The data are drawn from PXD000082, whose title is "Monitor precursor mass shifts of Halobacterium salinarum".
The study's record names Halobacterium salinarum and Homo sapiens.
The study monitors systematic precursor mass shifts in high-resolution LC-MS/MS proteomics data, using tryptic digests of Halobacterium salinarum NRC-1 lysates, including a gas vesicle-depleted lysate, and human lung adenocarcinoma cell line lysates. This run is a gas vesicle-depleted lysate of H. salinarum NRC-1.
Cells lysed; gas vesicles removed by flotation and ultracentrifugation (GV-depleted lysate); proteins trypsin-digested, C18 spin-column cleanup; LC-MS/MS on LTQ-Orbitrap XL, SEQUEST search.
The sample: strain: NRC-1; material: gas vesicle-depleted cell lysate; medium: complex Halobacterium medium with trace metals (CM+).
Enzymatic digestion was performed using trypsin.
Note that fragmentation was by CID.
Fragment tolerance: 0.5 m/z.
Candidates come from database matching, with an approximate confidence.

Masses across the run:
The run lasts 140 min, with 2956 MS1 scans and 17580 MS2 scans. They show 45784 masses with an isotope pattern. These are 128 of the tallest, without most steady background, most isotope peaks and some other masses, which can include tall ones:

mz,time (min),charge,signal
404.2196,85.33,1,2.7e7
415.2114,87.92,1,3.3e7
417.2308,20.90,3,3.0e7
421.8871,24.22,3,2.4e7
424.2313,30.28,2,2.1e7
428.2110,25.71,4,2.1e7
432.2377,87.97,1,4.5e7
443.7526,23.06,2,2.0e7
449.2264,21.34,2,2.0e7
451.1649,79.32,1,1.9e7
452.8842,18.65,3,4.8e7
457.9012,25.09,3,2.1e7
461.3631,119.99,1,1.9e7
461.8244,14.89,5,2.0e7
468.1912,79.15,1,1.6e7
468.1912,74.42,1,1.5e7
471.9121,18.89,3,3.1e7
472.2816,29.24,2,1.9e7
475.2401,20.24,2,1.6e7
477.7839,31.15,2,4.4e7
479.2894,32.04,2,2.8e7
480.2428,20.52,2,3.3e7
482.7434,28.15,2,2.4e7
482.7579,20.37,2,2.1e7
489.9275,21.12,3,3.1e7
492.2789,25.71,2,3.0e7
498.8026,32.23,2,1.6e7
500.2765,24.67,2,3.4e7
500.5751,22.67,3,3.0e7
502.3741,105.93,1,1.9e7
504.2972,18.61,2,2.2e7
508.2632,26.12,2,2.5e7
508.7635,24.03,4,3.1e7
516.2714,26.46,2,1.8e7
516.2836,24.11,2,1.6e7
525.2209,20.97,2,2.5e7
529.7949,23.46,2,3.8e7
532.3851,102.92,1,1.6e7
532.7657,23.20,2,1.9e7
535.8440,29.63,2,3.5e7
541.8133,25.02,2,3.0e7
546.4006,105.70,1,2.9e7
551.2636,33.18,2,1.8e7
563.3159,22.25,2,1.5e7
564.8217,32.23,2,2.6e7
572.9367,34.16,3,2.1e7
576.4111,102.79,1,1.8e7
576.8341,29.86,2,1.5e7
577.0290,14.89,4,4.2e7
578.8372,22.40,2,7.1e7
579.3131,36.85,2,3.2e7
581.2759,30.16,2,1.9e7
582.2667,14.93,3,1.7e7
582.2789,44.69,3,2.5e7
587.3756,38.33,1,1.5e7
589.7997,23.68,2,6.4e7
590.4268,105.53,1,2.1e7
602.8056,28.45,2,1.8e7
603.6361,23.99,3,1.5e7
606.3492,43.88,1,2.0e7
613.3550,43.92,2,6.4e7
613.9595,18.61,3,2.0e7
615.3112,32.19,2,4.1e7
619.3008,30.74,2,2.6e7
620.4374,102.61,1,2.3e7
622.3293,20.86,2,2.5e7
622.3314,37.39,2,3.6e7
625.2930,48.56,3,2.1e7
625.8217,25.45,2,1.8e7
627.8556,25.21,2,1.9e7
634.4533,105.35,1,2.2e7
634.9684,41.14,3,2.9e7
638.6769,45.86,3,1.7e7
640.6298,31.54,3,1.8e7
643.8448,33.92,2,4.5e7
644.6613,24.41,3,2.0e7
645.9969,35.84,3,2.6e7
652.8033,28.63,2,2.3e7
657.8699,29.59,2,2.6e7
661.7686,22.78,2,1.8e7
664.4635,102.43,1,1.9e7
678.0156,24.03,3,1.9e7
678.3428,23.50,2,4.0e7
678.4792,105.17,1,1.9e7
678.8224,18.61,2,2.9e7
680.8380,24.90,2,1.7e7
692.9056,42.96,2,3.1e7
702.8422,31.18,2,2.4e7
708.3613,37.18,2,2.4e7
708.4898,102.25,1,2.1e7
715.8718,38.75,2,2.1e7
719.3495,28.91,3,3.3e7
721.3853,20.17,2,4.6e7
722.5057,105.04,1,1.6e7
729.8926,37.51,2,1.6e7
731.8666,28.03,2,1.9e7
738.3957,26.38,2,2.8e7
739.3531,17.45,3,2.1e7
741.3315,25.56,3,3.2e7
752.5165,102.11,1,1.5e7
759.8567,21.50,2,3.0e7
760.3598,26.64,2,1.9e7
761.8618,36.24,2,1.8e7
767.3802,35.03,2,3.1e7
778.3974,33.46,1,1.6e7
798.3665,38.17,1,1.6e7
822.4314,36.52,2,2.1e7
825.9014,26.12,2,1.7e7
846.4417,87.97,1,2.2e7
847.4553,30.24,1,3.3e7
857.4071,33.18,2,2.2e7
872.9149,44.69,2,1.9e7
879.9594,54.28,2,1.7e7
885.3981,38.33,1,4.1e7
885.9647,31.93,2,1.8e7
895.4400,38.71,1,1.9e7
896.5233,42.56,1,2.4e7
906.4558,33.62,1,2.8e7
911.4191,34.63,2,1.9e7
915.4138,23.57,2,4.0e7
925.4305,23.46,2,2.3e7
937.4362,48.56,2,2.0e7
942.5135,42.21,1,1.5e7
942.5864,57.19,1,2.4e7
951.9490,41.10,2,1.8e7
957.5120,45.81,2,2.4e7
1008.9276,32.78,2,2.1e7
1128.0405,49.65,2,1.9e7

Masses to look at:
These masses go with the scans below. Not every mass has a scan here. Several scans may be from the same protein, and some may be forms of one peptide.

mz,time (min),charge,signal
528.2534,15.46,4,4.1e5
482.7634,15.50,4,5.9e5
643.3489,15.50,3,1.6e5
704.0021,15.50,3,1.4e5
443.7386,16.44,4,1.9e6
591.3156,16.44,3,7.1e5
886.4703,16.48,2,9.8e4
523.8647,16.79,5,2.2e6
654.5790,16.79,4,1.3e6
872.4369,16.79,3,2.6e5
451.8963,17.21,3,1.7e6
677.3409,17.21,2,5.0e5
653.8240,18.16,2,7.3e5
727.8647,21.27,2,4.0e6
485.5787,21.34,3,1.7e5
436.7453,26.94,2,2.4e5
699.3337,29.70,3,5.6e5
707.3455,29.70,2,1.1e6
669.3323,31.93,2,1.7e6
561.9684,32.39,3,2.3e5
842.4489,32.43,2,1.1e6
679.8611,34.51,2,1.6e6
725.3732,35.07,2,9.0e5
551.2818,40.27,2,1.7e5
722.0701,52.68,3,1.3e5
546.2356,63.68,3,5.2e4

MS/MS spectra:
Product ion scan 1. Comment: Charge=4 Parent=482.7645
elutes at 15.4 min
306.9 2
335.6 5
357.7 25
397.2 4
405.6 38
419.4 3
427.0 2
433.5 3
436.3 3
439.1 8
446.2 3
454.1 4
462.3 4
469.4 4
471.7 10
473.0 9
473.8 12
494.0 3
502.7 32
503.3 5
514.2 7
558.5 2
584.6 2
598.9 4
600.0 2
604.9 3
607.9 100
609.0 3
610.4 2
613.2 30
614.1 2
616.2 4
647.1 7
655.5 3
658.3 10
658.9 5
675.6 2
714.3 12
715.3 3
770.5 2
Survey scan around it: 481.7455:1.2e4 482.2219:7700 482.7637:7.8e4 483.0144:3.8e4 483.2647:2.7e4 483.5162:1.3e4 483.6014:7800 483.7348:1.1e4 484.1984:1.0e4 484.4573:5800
Call: RIEDVTPIPHDGTRPPK
How sure: strong
Source protein: Small ribosomal subunit protein uS11 (rps11, Q9HQJ5)
Peaks accounted for: 357.7 is b6(2+), 405.6 is y11(3+), 502.7 is y9(2+), 514.2 is b4, 607.9 is y11(2+), 613.2 is b5, 614.1 is b5 13C, 658.3 is y12(2+), 714.3 is b6, 715.3 is b6 13C, 770.5 is y7

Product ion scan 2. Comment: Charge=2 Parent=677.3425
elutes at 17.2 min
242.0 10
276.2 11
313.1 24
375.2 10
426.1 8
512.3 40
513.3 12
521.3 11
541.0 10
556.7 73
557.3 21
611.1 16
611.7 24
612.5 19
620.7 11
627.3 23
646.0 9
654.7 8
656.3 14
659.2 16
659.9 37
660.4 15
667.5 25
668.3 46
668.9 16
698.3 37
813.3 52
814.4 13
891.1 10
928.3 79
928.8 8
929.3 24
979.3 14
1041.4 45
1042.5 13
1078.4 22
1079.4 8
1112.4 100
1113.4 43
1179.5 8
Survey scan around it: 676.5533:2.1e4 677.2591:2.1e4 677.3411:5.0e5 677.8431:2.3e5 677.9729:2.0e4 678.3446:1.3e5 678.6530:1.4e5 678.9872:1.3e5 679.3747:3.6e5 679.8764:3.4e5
Call: LQALDDADHVTR
How sure: very strong
Source protein: Riboflavin kinase (ribK, Q9HNF4)
Peaks accounted for: 242.0 is b2, 276.2 is y2, 313.1 is b3, 375.2 is y3, 426.1 is b4, 512.3 is y4, 513.3 is y4 13C, 521.3 is y9(2+), 556.7 is y10(2+), 611.7 is y11-H2O(2+), 620.7 is y11(2+), 627.3 is y5, 656.3 is b6, 668.3 is parent-H2O(2+), 698.3 is y6, 813.3 is y7, 814.4 is y7 13C, 928.3 is y8, 979.3 is b9, 1041.4 is y9, 1042.5 is y9 13C, 1078.4 is b10, 1079.4 is b10 13C, 1112.4 is y10, 1113.4 is y10 13C, 1179.5 is b11

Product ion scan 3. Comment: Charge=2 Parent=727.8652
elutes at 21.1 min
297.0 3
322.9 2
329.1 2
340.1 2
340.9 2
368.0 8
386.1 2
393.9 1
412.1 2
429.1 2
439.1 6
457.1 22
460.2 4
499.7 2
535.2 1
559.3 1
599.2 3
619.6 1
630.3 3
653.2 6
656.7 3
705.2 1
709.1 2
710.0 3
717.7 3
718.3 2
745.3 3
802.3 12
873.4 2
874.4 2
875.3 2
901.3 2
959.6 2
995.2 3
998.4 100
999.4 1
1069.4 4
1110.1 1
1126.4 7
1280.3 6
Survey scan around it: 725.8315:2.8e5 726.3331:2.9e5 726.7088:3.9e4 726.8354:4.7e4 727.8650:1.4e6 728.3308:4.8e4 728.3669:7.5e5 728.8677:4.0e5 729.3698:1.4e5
Call: AADAGAPVGDAVDAVR
How sure: very strong
Source protein: Probable sirohydrochlorin cobaltochelatase (cbiX, Q9HQM3)
Peaks accounted for: 329.1 is b4, 368.0 is b5-H2O, 386.1 is b5, 439.1 is b6-H2O, 457.1 is b6, 460.2 is y4, 599.2 is y13(2+), 630.3 is y6, 653.2 is b8, 656.7 is y14(2+), 745.3 is y7, 802.3 is y8, 998.4 is y10, 999.4 is y10 13C, 1069.4 is y11, 1126.4 is y12

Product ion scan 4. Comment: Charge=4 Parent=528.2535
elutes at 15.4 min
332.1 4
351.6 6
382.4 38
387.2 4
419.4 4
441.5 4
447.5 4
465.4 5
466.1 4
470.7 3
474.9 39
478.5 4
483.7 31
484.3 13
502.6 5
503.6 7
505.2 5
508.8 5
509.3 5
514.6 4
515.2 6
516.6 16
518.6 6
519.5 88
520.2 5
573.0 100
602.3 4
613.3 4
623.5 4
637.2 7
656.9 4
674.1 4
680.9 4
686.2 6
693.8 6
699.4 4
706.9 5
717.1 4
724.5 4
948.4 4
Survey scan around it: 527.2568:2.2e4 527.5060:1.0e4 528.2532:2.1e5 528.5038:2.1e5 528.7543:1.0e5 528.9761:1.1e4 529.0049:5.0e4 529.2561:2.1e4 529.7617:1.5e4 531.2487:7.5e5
Call: GSHLNPGSSEPAYTHADTIR
How sure: strong
Source protein: Probable sirohydrochlorin cobaltochelatase (cbiX, Q9HQM3)
Peaks accounted for: 382.4 is y10(3+), 474.9 is b10-H2O(2+), 483.7 is b10(2+) or y13(3+), 509.3 is b5, 573.0 is y10(2+), 680.9 is y12(2+), 724.5 is y13(2+)

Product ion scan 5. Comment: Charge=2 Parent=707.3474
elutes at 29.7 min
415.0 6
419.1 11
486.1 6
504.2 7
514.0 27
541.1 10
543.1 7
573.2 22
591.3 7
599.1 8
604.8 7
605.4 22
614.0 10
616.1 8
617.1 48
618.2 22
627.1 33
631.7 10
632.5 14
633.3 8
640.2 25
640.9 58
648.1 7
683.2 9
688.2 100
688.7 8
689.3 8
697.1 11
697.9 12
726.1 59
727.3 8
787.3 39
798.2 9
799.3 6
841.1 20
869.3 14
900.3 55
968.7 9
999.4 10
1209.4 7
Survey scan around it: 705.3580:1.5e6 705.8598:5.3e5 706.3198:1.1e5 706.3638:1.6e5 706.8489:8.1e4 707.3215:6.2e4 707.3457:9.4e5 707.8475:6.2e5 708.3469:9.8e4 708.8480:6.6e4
Call: DADLVLVDPDDAR
How sure: very strong
Source protein: Dihydroorotase (pyrC, Q9HMH9)
Peaks accounted for: 415.0 is b4, 486.1 is a5, 514.0 is b5, 573.2 is y5, 605.4 is y11-H2O(2+), 627.1 is b6, 640.9 is y12-H2O(2+), 688.2 is y6, 726.1 is b7, 727.3 is b7 13C, 787.3 is y7, 900.3 is y8, 999.4 is y9, 1209.4 is y11-H2O

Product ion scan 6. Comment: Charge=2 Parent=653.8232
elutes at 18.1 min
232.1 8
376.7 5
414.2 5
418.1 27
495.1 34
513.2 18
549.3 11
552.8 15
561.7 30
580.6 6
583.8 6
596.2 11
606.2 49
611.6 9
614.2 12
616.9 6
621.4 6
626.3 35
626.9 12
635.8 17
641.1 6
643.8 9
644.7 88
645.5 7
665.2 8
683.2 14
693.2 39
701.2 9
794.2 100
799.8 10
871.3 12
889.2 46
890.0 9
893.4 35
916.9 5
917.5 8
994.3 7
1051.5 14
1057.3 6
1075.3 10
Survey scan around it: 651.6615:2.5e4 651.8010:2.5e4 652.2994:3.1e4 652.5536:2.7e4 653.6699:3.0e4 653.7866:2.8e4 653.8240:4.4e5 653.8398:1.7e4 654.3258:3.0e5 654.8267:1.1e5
Call: ALAGTVTSGMGEGR
How sure: very strong
Source protein: Riboflavin kinase (ribK, Q9HNF4)
Peaks accounted for: 232.1 is y2, 414.2 is b5, 418.1 is y4, 495.1 is b6-H2O, 513.2 is b6, 549.3 is y5, 552.8 is y12-H2O(2+), 561.7 is y12(2+), 596.2 is b7-H2O, 606.2 is y6, 614.2 is b7, 644.7 is parent-H2O(2+), 683.2 is b8-H2O, 693.2 is y7, 701.2 is b8, 794.2 is y8, 871.3 is b10-H2O, 889.2 is b10, 893.4 is y9, 994.3 is y10, 1051.5 is y11, 1057.3 is b12-H2O, 1075.3 is b12

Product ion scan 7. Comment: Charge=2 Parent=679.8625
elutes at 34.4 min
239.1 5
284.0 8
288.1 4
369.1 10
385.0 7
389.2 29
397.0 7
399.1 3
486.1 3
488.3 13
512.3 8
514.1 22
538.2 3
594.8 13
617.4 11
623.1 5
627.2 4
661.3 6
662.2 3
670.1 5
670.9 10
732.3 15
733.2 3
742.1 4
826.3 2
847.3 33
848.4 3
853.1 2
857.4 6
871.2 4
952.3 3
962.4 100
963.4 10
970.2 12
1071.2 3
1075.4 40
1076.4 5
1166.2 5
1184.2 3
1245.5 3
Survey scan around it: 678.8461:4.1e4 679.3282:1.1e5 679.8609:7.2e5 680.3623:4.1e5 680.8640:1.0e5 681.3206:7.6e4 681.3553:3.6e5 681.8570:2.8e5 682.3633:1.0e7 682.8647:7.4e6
Call: LGLLDDDEVTIR
How sure: very strong
Source protein: Riboflavin kinase (ribK, Q9HNF4)
Peaks accounted for: 284.0 is b3, 288.1 is y2, 369.1 is a4, 389.2 is y3, 397.0 is b4, 488.3 is y4, 512.3 is b5, 538.2 is y9(2+), 594.8 is y10(2+), 617.4 is y5, 627.2 is b6, 670.9 is parent-H2O(2+), 732.3 is y6, 733.2 is y6 13C, 742.1 is b7, 847.3 is y7, 848.4 is y7 13C, 871.2 is b8, 952.3 is b9-H2O, 962.4 is y8, 963.4 is y8 13C, 970.2 is b9, 1071.2 is b10, 1075.4 is y9, 1076.4 is y9 13C, 1245.5 is y11

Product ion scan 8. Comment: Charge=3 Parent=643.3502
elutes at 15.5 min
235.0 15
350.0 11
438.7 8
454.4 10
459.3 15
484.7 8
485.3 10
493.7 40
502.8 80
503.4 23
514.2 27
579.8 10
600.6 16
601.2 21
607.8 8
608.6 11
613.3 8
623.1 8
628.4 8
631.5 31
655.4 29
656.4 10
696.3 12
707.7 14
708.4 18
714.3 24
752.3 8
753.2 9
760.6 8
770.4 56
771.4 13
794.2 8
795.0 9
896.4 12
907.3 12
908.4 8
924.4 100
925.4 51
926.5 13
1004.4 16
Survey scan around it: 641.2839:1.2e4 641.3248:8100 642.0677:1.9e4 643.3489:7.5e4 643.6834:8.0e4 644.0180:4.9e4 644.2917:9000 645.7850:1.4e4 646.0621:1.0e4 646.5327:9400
The same neutral mass as scan 1, in a different charge state and at about the same time. The peaks in common include scan 1's b4, b5, b6, y7, y9(2+) and y11(2+).
Call: RIEDVTPIPHDGTRPPK
How sure: very strong
Source protein: Small ribosomal subunit protein uS11 (rps11, Q9HQJ5)
Peaks accounted for: 454.4 is y8(2+), 493.7 is y9-H2O(2+), 502.8 is y9(2+), 514.2 is b4, 579.8 is b10(2+), 607.8 is y11(2+), 613.3 is b5, 628.4 is b11-H2O(2+), 655.4 is y6, 656.4 is y6 13C, 696.3 is b6-H2O, 714.3 is b6, 752.3 is y7-H2O, 770.4 is y7, 771.4 is y7 13C, 907.3 is y8, 908.4 is y8 13C, 924.4 is b8, 925.4 is b8 13C, 1004.4 is y9

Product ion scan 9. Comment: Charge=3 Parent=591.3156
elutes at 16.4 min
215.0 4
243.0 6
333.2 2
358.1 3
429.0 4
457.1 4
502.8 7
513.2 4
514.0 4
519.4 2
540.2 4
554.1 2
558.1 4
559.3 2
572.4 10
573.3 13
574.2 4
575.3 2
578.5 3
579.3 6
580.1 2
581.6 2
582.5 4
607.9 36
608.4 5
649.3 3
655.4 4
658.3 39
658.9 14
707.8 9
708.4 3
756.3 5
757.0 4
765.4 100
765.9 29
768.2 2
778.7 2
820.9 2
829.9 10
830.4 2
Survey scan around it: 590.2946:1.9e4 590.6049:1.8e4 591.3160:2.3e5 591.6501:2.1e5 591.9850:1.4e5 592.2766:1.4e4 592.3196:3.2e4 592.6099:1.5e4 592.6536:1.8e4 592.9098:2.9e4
Relative to scan 8, this peptide measures about 156.10 Da lighter. Shared peaks include that scan's y9(2+) and y11(2+). Shifted by that mass: that scan's b4 to 358.1 (b3 here), b5 to 457.1 (b4 here), b6 to 558.1 (b5 here), b8 to 768.2 (b7 here).
Call: IEDVTPIPHDGTRPPK
How sure: very strong
Source protein: Small ribosomal subunit protein uS11 (rps11, Q9HQJ5)
Peaks accounted for: 215.0 is a2, 243.0 is b2, 358.1 is b3, 457.1 is b4, 502.8 is y9(2+), 540.2 is b5-H2O, 558.1 is b5, 559.3 is b5 13C, 607.9 is y11(2+), 658.3 is y12(2+), 707.8 is y13(2+), 765.4 is y14(2+), 768.2 is b7, 829.9 is y15(2+)

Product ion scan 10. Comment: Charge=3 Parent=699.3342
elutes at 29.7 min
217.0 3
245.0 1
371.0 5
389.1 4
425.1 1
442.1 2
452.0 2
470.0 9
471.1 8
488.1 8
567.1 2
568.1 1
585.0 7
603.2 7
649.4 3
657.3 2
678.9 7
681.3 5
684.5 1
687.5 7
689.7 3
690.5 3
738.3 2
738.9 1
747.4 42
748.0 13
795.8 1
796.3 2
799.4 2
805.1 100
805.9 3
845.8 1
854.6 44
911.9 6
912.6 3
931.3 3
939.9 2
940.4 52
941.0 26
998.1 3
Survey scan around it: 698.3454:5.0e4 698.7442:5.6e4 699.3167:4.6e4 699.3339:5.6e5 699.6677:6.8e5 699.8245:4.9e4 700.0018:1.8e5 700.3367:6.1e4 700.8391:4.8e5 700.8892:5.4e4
Call: TDGDVDPVDALQAAAGHTSQK
How sure: strong
Source protein: DNA-directed RNA polymerase subunit Rpo11 (rpo11, Q9HR53)
Peaks accounted for: 217.0 is b2, 371.0 is b4-H2O, 389.1 is b4, 470.0 is b5-H2O, 488.1 is b5, 603.2 is b6, 657.3 is y6, 747.4 is y15(2+), 799.4 is y8, 805.1 is y16(2+), 854.6 is y17(2+), 940.4 is y19(2+), 998.1 is y20(2+)

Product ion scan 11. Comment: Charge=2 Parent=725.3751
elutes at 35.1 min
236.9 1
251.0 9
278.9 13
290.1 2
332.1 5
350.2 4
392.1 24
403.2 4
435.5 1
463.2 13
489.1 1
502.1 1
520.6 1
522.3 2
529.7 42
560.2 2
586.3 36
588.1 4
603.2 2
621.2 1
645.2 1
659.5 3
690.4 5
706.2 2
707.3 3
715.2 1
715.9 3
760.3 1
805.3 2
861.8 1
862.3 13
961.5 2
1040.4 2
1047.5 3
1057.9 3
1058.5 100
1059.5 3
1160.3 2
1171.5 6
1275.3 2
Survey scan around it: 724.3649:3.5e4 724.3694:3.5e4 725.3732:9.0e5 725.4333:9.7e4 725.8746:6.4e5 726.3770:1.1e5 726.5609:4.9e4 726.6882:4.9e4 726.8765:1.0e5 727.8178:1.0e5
Call: MFLPVGDSTVIDR
How sure: very strong
Source protein: Glucose-1-phosphate thymidylyltransferase (graD1, Q9HS61)
Peaks accounted for: 251.0 is a2, 278.9 is b2, 290.1 is y2, 392.1 is b3, 403.2 is y3, 489.1 is b4, 529.7 is y10(2+), 586.3 is y11(2+) or y5-NH3, 588.1 is b5, 645.2 is b6, 690.4 is y6, 760.3 is b7, 805.3 is y7, 862.3 is y8, 961.5 is y9, 1040.4 is y10-H2O, 1047.5 is b10, 1058.5 is y10, 1059.5 is y10 13C, 1171.5 is y11

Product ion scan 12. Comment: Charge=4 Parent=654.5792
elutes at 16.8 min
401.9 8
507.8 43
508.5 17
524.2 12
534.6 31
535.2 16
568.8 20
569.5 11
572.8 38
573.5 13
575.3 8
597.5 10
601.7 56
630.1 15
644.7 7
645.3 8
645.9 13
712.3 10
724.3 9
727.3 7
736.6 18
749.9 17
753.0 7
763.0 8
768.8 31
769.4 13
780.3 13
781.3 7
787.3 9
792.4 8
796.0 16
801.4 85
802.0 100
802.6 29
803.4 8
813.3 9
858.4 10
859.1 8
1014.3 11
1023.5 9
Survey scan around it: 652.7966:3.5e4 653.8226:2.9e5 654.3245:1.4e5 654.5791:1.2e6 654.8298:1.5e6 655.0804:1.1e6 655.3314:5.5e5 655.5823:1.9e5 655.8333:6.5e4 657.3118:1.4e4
Call: VIVGHGSHLNPGSSEPAYTHADTIR
How sure: very strong
Source protein: Probable sirohydrochlorin cobaltochelatase (cbiX, Q9HQM3)
Peaks accounted for: 507.8 is b10(2+), 534.6 is y15(3+), 572.8 is y16(3+) or y10(2+), 575.3 is y5, 601.7 is b18(3+), 712.3 is y6, 724.3 is y13(2+), 727.3 is b15-H2O(2+), 736.6 is b15(2+), 749.9 is y21(3+), 753.0 is y14(2+), 768.8 is y22(3+), 769.4 is b8-H2O, 787.3 is b8, 801.4 is y15(2+), 813.3 is y7, 858.4 is y16(2+)

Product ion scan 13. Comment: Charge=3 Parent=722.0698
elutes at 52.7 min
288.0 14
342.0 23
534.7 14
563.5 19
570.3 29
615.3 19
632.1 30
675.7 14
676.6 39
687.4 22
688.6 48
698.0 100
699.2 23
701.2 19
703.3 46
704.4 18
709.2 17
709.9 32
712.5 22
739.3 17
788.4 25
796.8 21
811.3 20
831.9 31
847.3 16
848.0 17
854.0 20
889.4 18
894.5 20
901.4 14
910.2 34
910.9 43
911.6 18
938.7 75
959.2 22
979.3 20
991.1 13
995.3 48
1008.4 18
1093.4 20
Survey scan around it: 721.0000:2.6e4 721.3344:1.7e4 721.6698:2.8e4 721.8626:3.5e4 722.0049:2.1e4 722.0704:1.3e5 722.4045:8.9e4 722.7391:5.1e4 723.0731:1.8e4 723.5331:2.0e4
Call: LPVVDDAGNLVGIITNADVIR
How sure: strong
Source protein: CBS/parB domain protein (imd1, Q9HRK9)
Peaks accounted for: 288.0 is y2, 687.4 is y6, 688.6 is b14(2+), 739.3 is b15(2+) or a8, 788.4 is y7, 796.8 is b16(2+), 831.9 is b17(2+), 889.4 is b18(2+), 901.4 is y8, 938.7 is b19(2+), 995.3 is b20(2+), 1093.4 is b11

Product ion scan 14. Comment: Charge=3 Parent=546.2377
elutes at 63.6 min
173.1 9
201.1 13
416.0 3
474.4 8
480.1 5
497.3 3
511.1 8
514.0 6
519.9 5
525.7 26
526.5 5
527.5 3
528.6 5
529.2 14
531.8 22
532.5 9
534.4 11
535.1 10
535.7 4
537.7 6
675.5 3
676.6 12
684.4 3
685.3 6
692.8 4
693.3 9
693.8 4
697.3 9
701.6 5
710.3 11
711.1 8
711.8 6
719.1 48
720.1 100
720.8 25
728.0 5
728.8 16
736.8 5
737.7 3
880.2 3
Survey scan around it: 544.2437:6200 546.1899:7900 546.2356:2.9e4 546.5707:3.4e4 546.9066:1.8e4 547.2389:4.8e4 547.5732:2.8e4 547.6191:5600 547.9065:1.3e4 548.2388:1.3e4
Call: no peptide assigned

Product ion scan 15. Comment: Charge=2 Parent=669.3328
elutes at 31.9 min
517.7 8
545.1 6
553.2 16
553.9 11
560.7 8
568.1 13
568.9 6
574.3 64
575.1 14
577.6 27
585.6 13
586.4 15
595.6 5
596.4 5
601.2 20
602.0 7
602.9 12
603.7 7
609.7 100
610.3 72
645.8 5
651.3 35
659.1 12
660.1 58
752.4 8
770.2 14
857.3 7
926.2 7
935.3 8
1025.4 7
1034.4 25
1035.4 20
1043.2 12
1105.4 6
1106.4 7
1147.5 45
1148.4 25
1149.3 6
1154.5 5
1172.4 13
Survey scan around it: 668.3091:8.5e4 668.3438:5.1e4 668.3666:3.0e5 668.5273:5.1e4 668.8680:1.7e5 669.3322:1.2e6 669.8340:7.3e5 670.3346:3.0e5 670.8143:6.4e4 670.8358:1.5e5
Call: no reliable match

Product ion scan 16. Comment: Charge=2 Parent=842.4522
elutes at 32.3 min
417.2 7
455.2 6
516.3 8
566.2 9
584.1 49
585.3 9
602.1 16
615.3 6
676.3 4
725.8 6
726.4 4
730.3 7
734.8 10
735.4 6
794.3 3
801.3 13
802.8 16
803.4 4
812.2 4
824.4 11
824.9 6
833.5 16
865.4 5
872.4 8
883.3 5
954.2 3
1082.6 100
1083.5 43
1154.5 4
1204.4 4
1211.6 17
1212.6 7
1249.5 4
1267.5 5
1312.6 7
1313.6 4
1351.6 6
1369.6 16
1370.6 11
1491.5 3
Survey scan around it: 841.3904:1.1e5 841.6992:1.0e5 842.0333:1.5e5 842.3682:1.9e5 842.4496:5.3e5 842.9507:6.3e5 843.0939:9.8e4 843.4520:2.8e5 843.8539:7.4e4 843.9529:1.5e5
Call: SGAVGTEPLAADVVLER
How sure: very strong
Source protein: Probable sirohydrochlorin cobaltochelatase (cbiX, Q9HQM3)
Peaks accounted for: 417.2 is y3, 455.2 is b6-H2O, 516.3 is y4, 584.1 is b7-H2O, 585.3 is b7-H2O 13C, 602.1 is b7, 615.3 is y5, 676.3 is y13-H2O(2+), 725.8 is y14-H2O(2+), 730.3 is y6, 734.8 is y14(2+), 794.3 is b9-H2O, 801.3 is y7, 812.2 is b9, 833.5 is parent-H2O(2+), 865.4 is b10-H2O, 872.4 is y8, 883.3 is b10, 1082.6 is y10, 1083.5 is y10 13C, 1211.6 is y11, 1212.6 is y11 13C, 1249.5 is b14-H2O, 1267.5 is b14, 1312.6 is y12, 1313.6 is y12 13C, 1351.6 is y13-H2O, 1369.6 is y13, 1370.6 is y13 13C

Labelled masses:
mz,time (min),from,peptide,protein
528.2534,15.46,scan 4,GSHLNPGSSEPAYTHADTIR,cbiX
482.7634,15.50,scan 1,RIEDVTPIPHDGTRPPK,rps11
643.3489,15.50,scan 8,RIEDVTPIPHDGTRPPK,rps11
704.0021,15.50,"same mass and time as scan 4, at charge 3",GSHLNPGSSEPAYTHADTIR,cbiX
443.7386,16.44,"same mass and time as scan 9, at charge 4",IEDVTPIPHDGTRPPK,rps11
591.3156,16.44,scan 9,IEDVTPIPHDGTRPPK,rps11
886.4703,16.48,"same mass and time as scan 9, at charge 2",IEDVTPIPHDGTRPPK,rps11
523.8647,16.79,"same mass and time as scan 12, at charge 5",VIVGHGSHLNPGSSEPAYTHADTIR,cbiX
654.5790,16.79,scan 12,VIVGHGSHLNPGSSEPAYTHADTIR,cbiX
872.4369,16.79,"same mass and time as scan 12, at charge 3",VIVGHGSHLNPGSSEPAYTHADTIR,cbiX
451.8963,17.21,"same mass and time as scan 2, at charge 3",LQALDDADHVTR,ribK
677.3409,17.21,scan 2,LQALDDADHVTR,ribK
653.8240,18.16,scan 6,ALAGTVTSGMGEGR,ribK
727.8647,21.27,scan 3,AADAGAPVGDAVDAVR,cbiX
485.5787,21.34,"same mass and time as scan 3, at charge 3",AADAGAPVGDAVDAVR,cbiX
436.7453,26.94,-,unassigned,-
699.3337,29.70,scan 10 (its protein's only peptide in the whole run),TDGDVDPVDALQAAAGHTSQK,rpo11 (rests on one peptide)
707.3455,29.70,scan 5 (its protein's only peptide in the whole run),DADLVLVDPDDAR,pyrC (rests on one peptide)
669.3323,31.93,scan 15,unassigned,-
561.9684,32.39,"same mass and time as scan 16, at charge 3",SGAVGTEPLAADVVLER,cbiX
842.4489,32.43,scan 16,SGAVGTEPLAADVVLER,cbiX
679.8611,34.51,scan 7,LGLLDDDEVTIR,ribK
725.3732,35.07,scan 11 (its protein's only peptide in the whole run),MFLPVGDSTVIDR,graD1 (rests on one peptide)
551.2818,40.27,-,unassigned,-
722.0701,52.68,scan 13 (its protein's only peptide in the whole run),LPVVDDAGNLVGIITNADVIR,imd1 (rests on one peptide)
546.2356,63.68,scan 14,unassigned,-

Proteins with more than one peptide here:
- Scans 1, 8 and 9: 2 peptides of Small ribosomal subunit protein uS11 (rps11, Q9HQJ5). These scans cover residues 107-123 of its 127 residues.
- Scans 2, 6 and 7: 3 peptides of Riboflavin kinase (ribK, Q9HNF4). These scans cover residues 53-64, 101-114 and 219-230 of its 233 residues.
- Scans 3, 4, 12 and 16: 4 peptides of Probable sirohydrochlorin cobaltochelatase (cbiX, Q9HQM3). These scans cover residues 5-29 and 248-280 of its 292 residues.